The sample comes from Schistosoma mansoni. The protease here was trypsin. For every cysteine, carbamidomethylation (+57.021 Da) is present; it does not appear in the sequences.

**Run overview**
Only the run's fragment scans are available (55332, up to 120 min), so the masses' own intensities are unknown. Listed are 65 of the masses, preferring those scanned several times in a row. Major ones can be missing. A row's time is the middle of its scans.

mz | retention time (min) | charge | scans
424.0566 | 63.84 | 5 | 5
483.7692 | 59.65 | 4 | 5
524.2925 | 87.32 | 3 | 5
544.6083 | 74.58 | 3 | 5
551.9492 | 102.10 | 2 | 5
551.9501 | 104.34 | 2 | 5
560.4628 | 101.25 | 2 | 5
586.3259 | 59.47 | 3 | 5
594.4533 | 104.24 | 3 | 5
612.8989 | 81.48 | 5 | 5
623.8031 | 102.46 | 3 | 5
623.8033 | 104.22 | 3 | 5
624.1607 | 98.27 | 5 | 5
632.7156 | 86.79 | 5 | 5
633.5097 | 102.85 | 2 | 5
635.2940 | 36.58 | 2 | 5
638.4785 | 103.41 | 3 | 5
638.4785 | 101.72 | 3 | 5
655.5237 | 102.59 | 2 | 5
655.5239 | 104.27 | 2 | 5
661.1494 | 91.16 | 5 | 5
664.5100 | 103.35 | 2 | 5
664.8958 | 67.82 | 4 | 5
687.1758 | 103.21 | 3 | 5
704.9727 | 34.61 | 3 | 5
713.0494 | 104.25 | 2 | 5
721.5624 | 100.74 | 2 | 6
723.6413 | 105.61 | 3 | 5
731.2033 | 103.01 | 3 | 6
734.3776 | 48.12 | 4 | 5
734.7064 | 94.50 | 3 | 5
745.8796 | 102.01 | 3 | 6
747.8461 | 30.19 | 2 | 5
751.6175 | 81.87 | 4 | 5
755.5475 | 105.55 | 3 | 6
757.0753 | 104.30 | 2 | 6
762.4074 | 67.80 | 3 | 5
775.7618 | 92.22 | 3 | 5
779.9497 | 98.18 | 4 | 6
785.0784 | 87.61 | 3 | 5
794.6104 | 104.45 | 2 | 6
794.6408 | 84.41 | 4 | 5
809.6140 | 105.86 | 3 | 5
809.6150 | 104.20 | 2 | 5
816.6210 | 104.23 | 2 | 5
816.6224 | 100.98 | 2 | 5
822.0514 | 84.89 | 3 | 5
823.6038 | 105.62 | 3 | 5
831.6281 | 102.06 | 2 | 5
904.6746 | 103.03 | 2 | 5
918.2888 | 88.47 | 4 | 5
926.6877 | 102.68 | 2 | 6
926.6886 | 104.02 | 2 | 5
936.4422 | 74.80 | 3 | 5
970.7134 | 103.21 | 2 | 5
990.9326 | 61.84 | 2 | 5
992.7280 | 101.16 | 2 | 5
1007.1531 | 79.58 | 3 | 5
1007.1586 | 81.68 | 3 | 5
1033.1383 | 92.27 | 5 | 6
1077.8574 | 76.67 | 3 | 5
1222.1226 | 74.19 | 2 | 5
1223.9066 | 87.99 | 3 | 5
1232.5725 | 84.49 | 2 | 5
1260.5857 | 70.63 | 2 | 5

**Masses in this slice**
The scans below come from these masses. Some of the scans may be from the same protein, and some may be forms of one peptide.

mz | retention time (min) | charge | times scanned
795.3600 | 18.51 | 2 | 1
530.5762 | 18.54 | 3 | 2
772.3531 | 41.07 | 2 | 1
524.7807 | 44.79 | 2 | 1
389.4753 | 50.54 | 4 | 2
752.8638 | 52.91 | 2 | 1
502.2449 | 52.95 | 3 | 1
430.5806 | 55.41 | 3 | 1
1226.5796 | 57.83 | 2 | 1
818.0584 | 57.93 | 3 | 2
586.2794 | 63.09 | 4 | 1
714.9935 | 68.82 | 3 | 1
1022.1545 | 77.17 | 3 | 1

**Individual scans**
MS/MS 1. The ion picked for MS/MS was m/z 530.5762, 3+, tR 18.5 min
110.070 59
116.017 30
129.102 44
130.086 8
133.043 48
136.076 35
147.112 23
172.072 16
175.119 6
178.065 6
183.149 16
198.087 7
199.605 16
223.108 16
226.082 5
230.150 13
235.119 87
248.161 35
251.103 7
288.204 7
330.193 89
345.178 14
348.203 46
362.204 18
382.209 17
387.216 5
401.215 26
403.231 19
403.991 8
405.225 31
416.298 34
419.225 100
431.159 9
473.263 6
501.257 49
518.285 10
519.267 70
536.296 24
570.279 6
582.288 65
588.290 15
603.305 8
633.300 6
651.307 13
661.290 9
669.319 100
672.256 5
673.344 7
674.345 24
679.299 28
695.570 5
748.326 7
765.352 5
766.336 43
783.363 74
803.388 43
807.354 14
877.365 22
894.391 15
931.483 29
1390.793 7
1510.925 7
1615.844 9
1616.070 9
Explained peaks:
* 147.112 = y1+ +K
* 248.161 = y2+ +T
* 362.204 = y3+ +N
* 419.225 = y4+ +G
* 582.288 = y5+ +Y
* 669.319 = y6+ +S
* 783.363 = y7+ +N
* 235.119 = b2+ +HP
* 348.203 = b3+ +I
* 405.225 = b4+ +G
* 519.267 = b5+ +N
* 679.299 = b6+ +C
* 807.354 = b7+ +Q
* 129.102 = y1-H2O+
* 130.086 = y1-NH3+
* 230.150 = y2-H2O+
* 345.178 = y3-NH3+
* 401.215 = y4-H2O+
* 651.307 = y6-H2O+
* 765.352 = y7-H2O+
* 766.336 = y7-NH3+
* 894.391 = y8-NH3+
* 330.193 = b3-H2O+
* 387.216 = b4-H2O+
* 501.257 = b5-H2O+
* 661.290 = b6-H2O+
* 172.072 = internal-GN
* 223.108 = internal-SY-CO
* 251.103 = internal-SY
* 382.209 = internal-PIGN
* 110.070 = imm. H
* 133.043 = imm. C(cam)
* 136.076 = imm. Y
Interpretation: HPIGNCQNSYGNTK (99%)
Source protein: UDP-glucose 4-epimerase (G4VEM1)

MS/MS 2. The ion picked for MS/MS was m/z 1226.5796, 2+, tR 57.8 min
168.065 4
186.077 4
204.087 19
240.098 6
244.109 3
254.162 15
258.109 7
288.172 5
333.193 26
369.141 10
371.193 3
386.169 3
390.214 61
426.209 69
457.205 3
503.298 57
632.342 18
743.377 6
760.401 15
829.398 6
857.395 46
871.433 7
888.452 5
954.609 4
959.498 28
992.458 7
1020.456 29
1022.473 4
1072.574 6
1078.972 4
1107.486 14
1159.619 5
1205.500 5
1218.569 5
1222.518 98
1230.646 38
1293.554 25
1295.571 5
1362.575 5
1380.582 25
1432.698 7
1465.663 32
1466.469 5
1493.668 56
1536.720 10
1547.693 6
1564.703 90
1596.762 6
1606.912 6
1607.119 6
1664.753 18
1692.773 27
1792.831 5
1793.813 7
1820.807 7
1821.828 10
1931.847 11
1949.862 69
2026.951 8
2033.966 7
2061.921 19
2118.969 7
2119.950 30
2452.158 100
Explained peaks:
* 333.193 = y2+ +WK
* 390.214 = y3+ +G
* 503.298 = y4+ +L
* 632.342 = y5+ +E
* 760.401 = y6+ +Q
* 888.452 = y7+ +Q
* 959.498 = y8+ +A
* 1072.574 = y9+ +L
* 1159.619 = y10+ +S
* 1230.646 = y11+ +A
* 1432.698 = y13+ +SD
* 2026.951 = y18+
* 254.162 = b2+ +RP
* 426.209 = b4+ +GD
* 857.395 = b8+
* 1020.456 = b9+ +Y
* 1107.486 = b10+ +S
* 1222.518 = b11+ +D
* 1293.554 = b12+ +A
* 1380.582 = b13+ +S
* 1493.668 = b14+ +L
* 1564.703 = b15+ +A
* 1692.773 = b16+ +Q
* 1820.807 = b17+ +Q
* 1949.862 = b18+ +E
* 2119.950 = b20+ +LG
* 743.377 = y6-NH3+
* 871.433 = y7-NH3+
* 1205.500 = b11-NH3+
* 1362.575 = b13-H2O+
* 1547.693 = b15-NH3+
* 1931.847 = b18-H2O+
* 829.398 = a8+
* 992.458 = a9+
* 1536.720 = a15+
* 1792.831 = a17+
* 2452.158 = p+
* 240.098 = internal-QE-H2O
* 244.109 = internal-GW
* 258.109 = internal-QE
* 371.193 = internal-QEL
* 386.169 = internal-QQE
* 457.205 = internal-AQQE
Interpretation: RPGDCATVYSDASLAQQELGWK (99%)
Source protein: UDP-glucose 4-epimerase (G4VEM1)

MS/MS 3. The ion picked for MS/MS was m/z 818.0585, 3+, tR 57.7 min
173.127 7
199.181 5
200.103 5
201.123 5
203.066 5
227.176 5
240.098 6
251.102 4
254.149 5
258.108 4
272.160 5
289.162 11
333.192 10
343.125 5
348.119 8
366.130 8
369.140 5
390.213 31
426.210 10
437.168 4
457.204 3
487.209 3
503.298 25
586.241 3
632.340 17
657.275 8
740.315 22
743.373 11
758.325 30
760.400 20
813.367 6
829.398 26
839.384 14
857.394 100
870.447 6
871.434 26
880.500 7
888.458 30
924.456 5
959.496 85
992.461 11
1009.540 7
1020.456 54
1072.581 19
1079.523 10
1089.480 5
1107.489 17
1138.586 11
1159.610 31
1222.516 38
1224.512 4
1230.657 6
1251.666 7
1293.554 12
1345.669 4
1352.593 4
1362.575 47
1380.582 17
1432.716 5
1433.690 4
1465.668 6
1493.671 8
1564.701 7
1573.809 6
The same neutral mass as scan 2, in a different charge state and at about the same time. Recurring here: that scan's y5+, y6+, y7+, y8+, y9+, y10+, y11+ and y13+.
Explained peaks:
* 333.192 = y2+ +WK
* 390.213 = y3+ +G
* 503.298 = y4+ +L
* 632.340 = y5+ +E
* 760.400 = y6+ +Q
* 888.458 = y7+ +Q
* 959.496 = y8+ +A
* 1072.581 = y9+ +L
* 1159.610 = y10+ +S
* 1230.657 = y11+ +A
* 1345.669 = y12+ +D
* 1432.716 = y13+ +S
* 426.210 = b4+
* 586.241 = b5+ +C
* 657.275 = b6+ +A
* 758.325 = b7+ +T
* 857.394 = b8+ +V
* 1020.456 = b9+ +Y
* 1107.489 = b10+ +S
* 1222.516 = b11+ +D
* 1293.554 = b12+ +A
* 1380.582 = b13+ +S
* 1493.671 = b14+ +L
* 1564.701 = b15+ +A
* 743.373 = y6-NH3+
* 870.447 = y7-H2O+
* 871.434 = y7-NH3+
* 740.315 = b7-H2O+
* 839.384 = b8-H2O+
* 1089.480 = b10-H2O+
* 1362.575 = b13-H2O+
* 829.398 = a8+
* 992.461 = a9+
* 1352.593 = a13+
* 1465.668 = a14+
* 173.127 = internal-TV-CO
* 200.103 = internal-AQ
* 201.123 = internal-TV
* 203.066 = internal-SD
* 240.098 = internal-QE-H2O
* 251.102 = internal-YS
* 254.149 = internal-ATV-H2O
* 258.108 = internal-QE
* 272.160 = internal-ATV
* 348.119 = internal-YSD-H2O
* 366.130 = internal-YSD
* 437.168 = internal-YSDA
* 457.204 = internal-AQQE
Interpretation: RPGDCATVYSDASLAQQELGWK (99%)
Source protein: UDP-glucose 4-epimerase (G4VEM1)

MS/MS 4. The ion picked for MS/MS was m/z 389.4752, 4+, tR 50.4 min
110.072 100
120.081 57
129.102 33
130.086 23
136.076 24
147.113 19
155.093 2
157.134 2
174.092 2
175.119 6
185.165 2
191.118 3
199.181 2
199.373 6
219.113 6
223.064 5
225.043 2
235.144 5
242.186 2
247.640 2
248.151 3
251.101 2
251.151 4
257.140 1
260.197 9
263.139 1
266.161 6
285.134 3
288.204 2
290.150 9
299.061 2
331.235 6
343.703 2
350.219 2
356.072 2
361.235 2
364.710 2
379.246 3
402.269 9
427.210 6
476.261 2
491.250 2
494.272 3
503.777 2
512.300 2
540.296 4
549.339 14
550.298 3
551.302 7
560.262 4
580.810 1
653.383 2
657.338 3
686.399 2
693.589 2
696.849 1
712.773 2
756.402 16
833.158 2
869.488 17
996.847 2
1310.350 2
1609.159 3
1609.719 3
Explained peaks:
* 147.113 = y1+ +K
* 260.197 = y2+ +L
* 331.235 = y3+ +A
* 402.269 = y4+ +A
* 549.339 = y5+ +F
* 686.399 = y6+ +H
* 343.703 = y6++
* 266.161 = b2+ +HK
* 379.246 = b3+ +I
* 494.272 = b4+ +D
* 247.640 = b4++
* 657.338 = b5+ +Y
* 756.402 = b6+ +V
* 869.488 = b7+ +I
* 503.777 = b8++ +H
* 129.102 = y1-H2O+
* 130.086 = y1-NH3+
* 242.186 = y2-H2O+
* 248.151 = b2-H2O+
* 361.235 = b3-H2O+
* 476.261 = b4-H2O+
* 191.118 = internal-FA-CO
* 219.113 = internal-FA
* 235.144 = internal-YV-CO
* 251.151 = internal-IH
* 257.140 = internal-HF-CO
* 263.139 = internal-YV
* 285.134 = internal-HF
* 290.150 = internal-FAA
* 350.219 = internal-VIH
* 427.210 = internal-HFAA
* 491.250 = internal-IDYV
* 110.072 = imm. H
* 120.081 = imm. F
* 136.076 = imm. Y
Interpretation: HKIDYVIHFAALK (99%)
Source protein: UDP-glucose 4-epimerase (G4VEM1)

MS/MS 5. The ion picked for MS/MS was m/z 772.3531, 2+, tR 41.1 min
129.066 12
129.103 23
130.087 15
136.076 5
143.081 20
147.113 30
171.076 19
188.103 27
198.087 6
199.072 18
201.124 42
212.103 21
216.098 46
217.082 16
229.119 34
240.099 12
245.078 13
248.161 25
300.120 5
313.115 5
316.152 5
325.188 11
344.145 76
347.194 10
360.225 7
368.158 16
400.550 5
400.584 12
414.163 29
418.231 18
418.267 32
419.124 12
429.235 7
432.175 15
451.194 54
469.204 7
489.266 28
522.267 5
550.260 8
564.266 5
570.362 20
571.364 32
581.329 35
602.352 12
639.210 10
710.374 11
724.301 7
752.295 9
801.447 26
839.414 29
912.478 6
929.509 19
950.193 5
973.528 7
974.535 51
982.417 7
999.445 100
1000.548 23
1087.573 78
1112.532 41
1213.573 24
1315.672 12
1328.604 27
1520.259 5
Explained peaks:
* 147.113 = y1+ +K
* 248.161 = y2+ +T
* 418.267 = y4+ +GI
* 581.329 = y5+ +Y
* 710.374 = y6+ +E
* 839.414 = y7+ +E
* 999.445 = y8+ +C
* 1112.532 = y9+ +I
* 1213.573 = y10+ +T
* 1328.604 = y11+ +D
* 216.098 = b2+ +NT
* 432.175 = b4+ +DT
* 129.103 = y1-H2O+
* 130.087 = y1-NH3+
* 982.417 = y8-NH3+
* 198.087 = b2-H2O+
* 199.072 = b2-NH3+
* 313.115 = b3-H2O+
* 414.163 = b4-H2O+
* 188.103 = a2+
* 419.124 = internal-CEE
* 136.076 = imm. Y
Interpretation: NTDTICEEYGITK (99%)
Source protein: EKC/KEOPS complex subunit CGI121 (A0A5K4F1A2)
Likely co-fragmented peptide: VEDISAQAQIAAAEK (2+, m/z 772.40): b2+ 229.119, b3+ 344.145, y3+ 347.194, y4+ 418.231, y5+ 489.266, y6+ 602.352, y8+ 801.447, y9+ 929.509, y10+ 1000.548, y11+ 1087.573

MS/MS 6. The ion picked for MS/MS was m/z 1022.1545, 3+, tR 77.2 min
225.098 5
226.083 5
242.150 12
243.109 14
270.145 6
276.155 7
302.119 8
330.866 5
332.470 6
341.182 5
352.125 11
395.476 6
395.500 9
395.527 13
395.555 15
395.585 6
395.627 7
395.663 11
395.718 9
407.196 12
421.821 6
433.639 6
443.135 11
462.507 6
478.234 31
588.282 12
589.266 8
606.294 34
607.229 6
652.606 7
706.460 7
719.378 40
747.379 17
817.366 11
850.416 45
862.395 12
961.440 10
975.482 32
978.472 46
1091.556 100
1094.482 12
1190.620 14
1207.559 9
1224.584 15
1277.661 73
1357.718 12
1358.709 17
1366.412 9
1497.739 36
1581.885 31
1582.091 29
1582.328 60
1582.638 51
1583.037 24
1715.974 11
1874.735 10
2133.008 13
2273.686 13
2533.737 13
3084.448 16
Explained peaks:
* 276.155 = y2+ +EK
* 407.196 = y3+ +M
* 478.234 = y4+ +A
* 606.294 = y5+ +Q
* 719.378 = y6+ +I
* 850.416 = y7+ +M
* 978.472 = y8+ +Q
* 1091.556 = y9+ +L
* 1190.620 = y10+ +V
* 1277.661 = y11+ +S
* 1497.739 = y13+ +GY
* 243.109 = b2+ +QN
* 607.229 = b5+ +CGF
* 1224.584 = b10+
* 588.282 = y5-H2O+
* 589.266 = y5-NH3+
* 961.440 = y8-NH3+
* 225.098 = b2-H2O+
* 226.083 = b2-NH3+
* 443.135 = b4-NH3+
* 817.366 = b7-NH3+
* 1094.482 = b9-NH3+
* 1207.559 = b10-NH3+
* 242.150 = internal-LQ
Interpretation: QNCGFKVYNLGTGQGYSVLQMIQAMEK (90%)
Source protein: UDP-glucose 4-epimerase (G4VEM1)

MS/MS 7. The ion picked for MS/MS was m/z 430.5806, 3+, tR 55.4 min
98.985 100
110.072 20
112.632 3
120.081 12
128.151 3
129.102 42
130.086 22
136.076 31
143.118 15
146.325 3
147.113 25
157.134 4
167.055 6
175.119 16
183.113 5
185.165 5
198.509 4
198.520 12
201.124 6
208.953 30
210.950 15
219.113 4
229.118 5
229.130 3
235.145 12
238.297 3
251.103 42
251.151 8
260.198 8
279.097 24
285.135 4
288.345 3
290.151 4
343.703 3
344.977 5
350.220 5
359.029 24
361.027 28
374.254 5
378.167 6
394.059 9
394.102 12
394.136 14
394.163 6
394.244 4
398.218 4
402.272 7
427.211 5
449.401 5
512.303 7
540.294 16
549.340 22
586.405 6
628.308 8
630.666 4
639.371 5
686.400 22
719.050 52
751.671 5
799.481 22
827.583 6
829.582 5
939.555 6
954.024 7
Relative to scan 4, this peptide measures about 265.15 Da lighter. The peaks in common include scan 4's y1+, y2+, y4+, y5+, y6+ and y6++. Moved by the same mass: that scan's b4+ to 229.118 (b2+ here).
Explained peaks:
* 147.113 = y1+ +K
* 260.198 = y2+ +L
* 402.272 = y4+ +AA
* 549.340 = y5+ +F
* 686.400 = y6+ +H
* 343.703 = y6++
* 799.481 = y7+ +I
* 229.118 = b2+ +ID
* 129.102 = y1-H2O+
* 130.086 = y1-NH3+
* 201.124 = a2+
* 290.151 = internal-FAA
* 350.220 = internal-VIH
* 378.167 = internal-DYV
* 398.218 = internal-IHF
* 427.211 = internal-HFAA
* 110.072 = imm. H
* 120.081 = imm. F
* 136.076 = imm. Y
Interpretation: IDYVIHFAALK (99%)
Source protein: UDP-glucose 4-epimerase (G4VEM1)

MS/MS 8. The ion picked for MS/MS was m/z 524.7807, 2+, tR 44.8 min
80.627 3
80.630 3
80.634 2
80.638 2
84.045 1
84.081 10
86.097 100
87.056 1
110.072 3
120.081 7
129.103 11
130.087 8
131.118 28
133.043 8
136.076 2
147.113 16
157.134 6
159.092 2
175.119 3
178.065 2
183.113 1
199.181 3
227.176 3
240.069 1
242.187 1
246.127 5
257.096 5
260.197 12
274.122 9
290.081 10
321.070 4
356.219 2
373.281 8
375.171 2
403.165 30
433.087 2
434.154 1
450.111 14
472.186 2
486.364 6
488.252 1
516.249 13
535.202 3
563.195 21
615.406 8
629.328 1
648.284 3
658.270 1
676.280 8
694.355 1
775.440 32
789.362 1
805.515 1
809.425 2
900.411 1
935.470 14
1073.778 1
Explained peaks:
* 147.113 = y1+ +K
* 260.197 = y2+ +L
* 373.281 = y3+ +I
* 486.364 = y4+ +L
* 615.406 = y5+ +E
* 775.440 = y6+ +C
* 935.470 = y7+ +C
* 274.122 = b2+ +LC
* 434.154 = b3+ +C
* 563.195 = b4+ +E
* 676.280 = b5+ +L
* 789.362 = b6+ +I
* 129.103 = y1-H2O+
* 130.087 = y1-NH3+
* 242.187 = y2-H2O+
* 658.270 = b5-H2O+
* 246.127 = a2+
* 535.202 = a4+
* 648.284 = a5+
* 199.181 = internal-LI-CO
* 227.176 = internal-LI
* 290.081 = internal-CE
* 321.070 = internal-CC
* 356.219 = internal-ELI
* 403.165 = internal-CEL
* 450.111 = internal-CCE
* 516.249 = internal-CELI
* 84.045 = imm. E-H2O
* 84.081 = imm. K-NH3
* 86.097 = imm. L/I
* 133.043 = imm. C(cam)
Interpretation: LCCELILK (99%)
Source protein: UDP-glucose 4-epimerase (G4VEM1)

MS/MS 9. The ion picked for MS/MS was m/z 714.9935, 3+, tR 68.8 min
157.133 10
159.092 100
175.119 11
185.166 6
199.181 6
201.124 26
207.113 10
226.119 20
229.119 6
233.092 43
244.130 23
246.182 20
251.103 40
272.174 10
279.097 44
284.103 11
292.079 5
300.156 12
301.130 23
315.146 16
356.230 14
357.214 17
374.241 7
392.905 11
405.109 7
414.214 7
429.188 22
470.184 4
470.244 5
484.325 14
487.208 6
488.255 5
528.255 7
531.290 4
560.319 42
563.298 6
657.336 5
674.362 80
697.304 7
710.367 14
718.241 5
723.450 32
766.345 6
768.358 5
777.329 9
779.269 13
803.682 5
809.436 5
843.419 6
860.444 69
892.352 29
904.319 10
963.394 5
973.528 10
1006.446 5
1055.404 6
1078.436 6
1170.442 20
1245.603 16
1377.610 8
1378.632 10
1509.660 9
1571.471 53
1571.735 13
Explained peaks:
* 246.182 = y2+ +VK
* 374.241 = y3+ +Q
* 560.319 = y4+ +W
* 674.362 = y5+ +N
* 860.444 = y6+ +W
* 973.528 = y7+ +L
* 1377.610 = y10+ +CED
* 279.097 = b2+ +YD
* 766.345 = b6+
* 1055.404 = b8+ +CE
* 1170.442 = b9+ +D
* 356.230 = y3-H2O+
* 357.214 = y3-NH3+
* 657.336 = y5-NH3+
* 843.419 = y6-NH3+
* 251.103 = a2+
* 201.124 = internal-DI-CO
* 229.119 = internal-DI
* 244.130 = internal-DK
* 292.079 = internal-MC
* 301.130 = internal-WN
* 315.146 = internal-WQ
* 405.109 = internal-CED
* 414.214 = internal-LWN
* 429.188 = internal-NWQ
* 487.208 = internal-WNW
* 488.255 = internal-IDKM
* 528.255 = internal-NWQV
* 159.092 = imm. W
Interpretation: YDIDKMCEDLWNWQVK (99%)
Source protein: UDP-glucose 4-epimerase (G4VEM1)

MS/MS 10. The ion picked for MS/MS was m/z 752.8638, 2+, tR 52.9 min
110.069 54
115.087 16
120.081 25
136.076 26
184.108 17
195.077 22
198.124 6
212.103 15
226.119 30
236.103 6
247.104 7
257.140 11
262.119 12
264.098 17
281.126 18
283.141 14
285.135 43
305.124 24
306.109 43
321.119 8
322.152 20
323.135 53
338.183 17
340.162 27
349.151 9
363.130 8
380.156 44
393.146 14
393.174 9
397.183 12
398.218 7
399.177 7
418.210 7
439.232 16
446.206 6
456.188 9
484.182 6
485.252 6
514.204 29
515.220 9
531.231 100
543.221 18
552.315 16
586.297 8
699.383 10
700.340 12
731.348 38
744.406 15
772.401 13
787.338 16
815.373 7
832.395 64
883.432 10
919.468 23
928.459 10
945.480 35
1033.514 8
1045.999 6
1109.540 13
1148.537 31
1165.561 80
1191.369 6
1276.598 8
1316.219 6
Explained peaks:
* 247.104 = y2+ +NN
* 531.231 = y4+ +HF
* 731.348 = y6+ +SI
* 832.395 = y7+ +T
* 945.480 = y8+ +L
* 1165.561 = y10+ +GY
* 212.103 = b2+ +NP
* 340.162 = b3+ +Q
* 397.183 = b4+ +G
* 514.204 = y4-NH3+
* 815.373 = y7-NH3+
* 928.459 = y8-NH3+
* 1148.537 = y10-NH3+
* 1276.598 = y11-NH3+
* 195.077 = b2-NH3+
* 322.152 = b3-H2O+
* 323.135 = b3-NH3+
* 380.156 = b4-NH3+
* 543.221 = b5-NH3+
* 184.108 = a2+
* 198.124 = internal-PQ-CO
* 226.119 = internal-PQ
* 257.140 = internal-HF-CO
* 262.119 = internal-FN
* 283.141 = internal-PQG
* 285.135 = internal-HF
* 338.183 = internal-SIH
* 349.151 = internal-QGY
* 398.218 = internal-IHF
* 399.177 = internal-HFN
* 439.232 = internal-TSIH
* 446.206 = internal-PQGY
* 485.252 = internal-SIHF
* 120.081 = imm. F
* 136.076 = imm. Y
Interpretation: NPQGYLTSIHFNN (99%)
Source protein: UDP-glucose 4-epimerase (G4VEM1)

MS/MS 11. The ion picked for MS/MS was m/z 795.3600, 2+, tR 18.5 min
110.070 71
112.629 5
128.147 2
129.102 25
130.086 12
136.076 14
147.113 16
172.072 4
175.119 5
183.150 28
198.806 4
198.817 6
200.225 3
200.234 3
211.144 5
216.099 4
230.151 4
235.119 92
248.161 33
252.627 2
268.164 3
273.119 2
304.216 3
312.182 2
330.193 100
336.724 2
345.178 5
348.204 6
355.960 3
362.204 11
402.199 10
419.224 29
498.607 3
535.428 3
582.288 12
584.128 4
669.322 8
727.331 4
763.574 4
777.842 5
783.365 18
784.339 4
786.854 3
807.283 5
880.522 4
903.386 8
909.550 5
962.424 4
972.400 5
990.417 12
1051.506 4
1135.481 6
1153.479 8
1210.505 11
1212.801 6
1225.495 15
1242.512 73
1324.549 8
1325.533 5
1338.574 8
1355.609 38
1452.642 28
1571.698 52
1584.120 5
The same neutral mass as scan 1, in a different charge state and at about the same time. Recurring here: that scan's b3+, y1+, y2+, y3+, y4+, y5+, y6+ and y7+.
Explained peaks:
* 147.113 = y1+ +K
* 248.161 = y2+ +T
* 362.204 = y3+ +N
* 419.224 = y4+ +G
* 582.288 = y5+ +Y
* 669.322 = y6+ +S
* 783.365 = y7+ +N
* 1242.512 = y11+
* 1355.609 = y12+ +I
* 1452.642 = y13+ +P
* 235.119 = b2+ +HP
* 348.204 = b3+ +I
* 129.102 = y1-H2O+
* 130.086 = y1-NH3+
* 230.151 = y2-H2O+
* 345.178 = y3-NH3+
* 402.199 = y4-NH3+
* 1225.495 = y11-NH3+
* 1338.574 = y12-NH3+
* 330.193 = b3-H2O+
* 903.386 = b8-H2O+
* 990.417 = b9-H2O+
* 1153.479 = b10-H2O+
* 1210.505 = b11-H2O+
* 1324.549 = b12-H2O+
* 1325.533 = b12-NH3+
* 786.854 = p-NH3++
* 172.072 = internal-GN
* 183.150 = internal-PI-CO
* 211.144 = internal-PI
* 216.099 = internal-NT
* 268.164 = internal-PIG
* 273.119 = internal-GNT
* 110.070 = imm. H
* 136.076 = imm. Y
Interpretation: HPIGNCQNSYGNTK (99%)
Source protein: UDP-glucose 4-epimerase (G4VEM1)

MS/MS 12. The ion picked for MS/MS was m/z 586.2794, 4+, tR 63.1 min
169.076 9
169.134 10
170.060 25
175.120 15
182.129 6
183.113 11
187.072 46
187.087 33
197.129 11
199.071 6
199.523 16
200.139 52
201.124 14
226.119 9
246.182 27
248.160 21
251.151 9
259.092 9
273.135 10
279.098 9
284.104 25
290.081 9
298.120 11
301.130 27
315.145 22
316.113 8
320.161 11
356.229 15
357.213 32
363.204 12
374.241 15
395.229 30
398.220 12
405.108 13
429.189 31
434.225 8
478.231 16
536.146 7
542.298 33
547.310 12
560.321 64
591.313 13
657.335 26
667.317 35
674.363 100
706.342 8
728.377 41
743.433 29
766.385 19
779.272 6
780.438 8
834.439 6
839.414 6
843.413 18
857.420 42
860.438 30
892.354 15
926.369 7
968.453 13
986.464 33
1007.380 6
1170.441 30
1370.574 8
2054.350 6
Compared with scan 9, the neutral mass is about 199.13 Da heavier. Shared peaks include that scan's y2+, y3+, y4+, y5+ and y6+. Moved by the same mass: that scan's b2+ to 478.231 (b4+ here).
Explained peaks:
* 246.182 = y2+ +VK
* 374.241 = y3+ +Q
* 560.321 = y4+ +W
* 674.363 = y5+ +N
* 860.438 = y6+ +W
* 200.139 = b2+ +AK
* 363.204 = b3+ +Y
* 478.231 = b4+ +D
* 591.313 = b5+ +I
* 706.342 = b6+ +D
* 834.439 = b7+ +K
* 356.229 = y3-H2O+
* 357.213 = y3-NH3+
* 657.335 = y5-NH3+
* 843.413 = y6-NH3+
* 182.129 = b2-H2O+
* 183.113 = b2-NH3+
* 405.108 = internal-CED
* 429.189 = internal-NWQ
* 536.146 = internal-MCED
Interpretation: AKYDIDKMCEDLWNWQVK (99%)
Source protein: UDP-glucose 4-epimerase (G4VEM1)

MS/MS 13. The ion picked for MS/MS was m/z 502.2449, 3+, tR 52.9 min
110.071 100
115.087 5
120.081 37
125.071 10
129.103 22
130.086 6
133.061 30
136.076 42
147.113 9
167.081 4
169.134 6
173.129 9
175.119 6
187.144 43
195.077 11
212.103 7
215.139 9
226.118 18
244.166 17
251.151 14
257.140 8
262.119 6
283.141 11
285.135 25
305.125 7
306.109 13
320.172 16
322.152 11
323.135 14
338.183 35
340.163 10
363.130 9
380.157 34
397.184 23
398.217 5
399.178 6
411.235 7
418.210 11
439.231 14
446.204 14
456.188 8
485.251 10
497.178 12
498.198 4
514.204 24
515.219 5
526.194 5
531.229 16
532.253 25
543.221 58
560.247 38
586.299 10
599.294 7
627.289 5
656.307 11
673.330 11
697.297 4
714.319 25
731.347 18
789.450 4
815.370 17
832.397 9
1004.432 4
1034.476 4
Same neutral mass as scan 10, at another charge and at about the same time. The peaks in common include scan 10's b2+, b3+, b4+, y4+, y6+ and y7+.
Explained peaks:
* 133.061 = y1+ +N
* 531.229 = y4+ +HFN
* 731.347 = y6+ +SI
* 832.397 = y7+ +T
* 212.103 = b2+ +NP
* 340.163 = b3+ +Q
* 397.184 = b4+ +G
* 560.247 = b5+ +Y
* 673.330 = b6+ +L
* 514.204 = y4-NH3+
* 627.289 = y5-NH3+
* 714.319 = y6-NH3+
* 815.370 = y7-NH3+
* 195.077 = b2-NH3+
* 322.152 = b3-H2O+
* 323.135 = b3-NH3+
* 380.157 = b4-NH3+
* 543.221 = b5-NH3+
* 656.307 = b6-NH3+
* 532.253 = a5+
* 187.144 = internal-LT-CO
* 215.139 = internal-LT
* 226.118 = internal-PQ
* 251.151 = internal-IH
* 257.140 = internal-HF-CO
* 262.119 = internal-FN
* 283.141 = internal-PQG
* 285.135 = internal-HF
* 320.172 = internal-SIH-H2O
* 338.183 = internal-SIH
* 398.217 = internal-IHF
* 399.178 = internal-HFN
* 439.231 = internal-TSIH
* 446.204 = internal-PQGY
* 485.251 = internal-SIHF
* 110.071 = imm. H
* 120.081 = imm. F
* 136.076 = imm. Y
Interpretation: NPQGYLTSIHFNN (99%)
Source protein: UDP-glucose 4-epimerase (G4VEM1)

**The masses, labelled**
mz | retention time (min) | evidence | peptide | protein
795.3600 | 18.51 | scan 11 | HPIGNCQNSYGNTK | UDP-glucose 4-epimerase (G4VEM1)
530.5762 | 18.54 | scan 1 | HPIGNCQNSYGNTK | UDP-glucose 4-epimerase (G4VEM1)
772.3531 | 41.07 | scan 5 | NTDTICEEYGITK | EKC/KEOPS complex subunit CGI121 (A0A5K4F1A2)
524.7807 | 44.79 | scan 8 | LCCELILK | UDP-glucose 4-epimerase (G4VEM1)
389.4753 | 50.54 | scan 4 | HKIDYVIHFAALK | UDP-glucose 4-epimerase (G4VEM1)
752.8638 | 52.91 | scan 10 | NPQGYLTSIHFNN | UDP-glucose 4-epimerase (G4VEM1)
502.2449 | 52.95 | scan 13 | NPQGYLTSIHFNN | UDP-glucose 4-epimerase (G4VEM1)
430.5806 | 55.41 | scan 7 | IDYVIHFAALK | UDP-glucose 4-epimerase (G4VEM1)
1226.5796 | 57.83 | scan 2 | RPGDCATVYSDASLAQQELGWK | UDP-glucose 4-epimerase (G4VEM1)
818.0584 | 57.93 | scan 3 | RPGDCATVYSDASLAQQELGWK | UDP-glucose 4-epimerase (G4VEM1)
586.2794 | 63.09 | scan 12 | AKYDIDKMCEDLWNWQVK | UDP-glucose 4-epimerase (G4VEM1)
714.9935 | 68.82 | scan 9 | YDIDKMCEDLWNWQVK | UDP-glucose 4-epimerase (G4VEM1)
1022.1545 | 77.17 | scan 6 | QNCGFKVYNLGTGQGYSVLQMIQAMEK | UDP-glucose 4-epimerase (G4VEM1)

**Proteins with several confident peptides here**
- Scans 1, 2, 3, 4, 6, 7, 8, 9, 10, 11, 12 and 13: 9 peptides of UDP-glucose 4-epimerase (G4VEM1). These scans cover residues 78-90, 146-167, 258-284 and 298-350 of its 350 residues.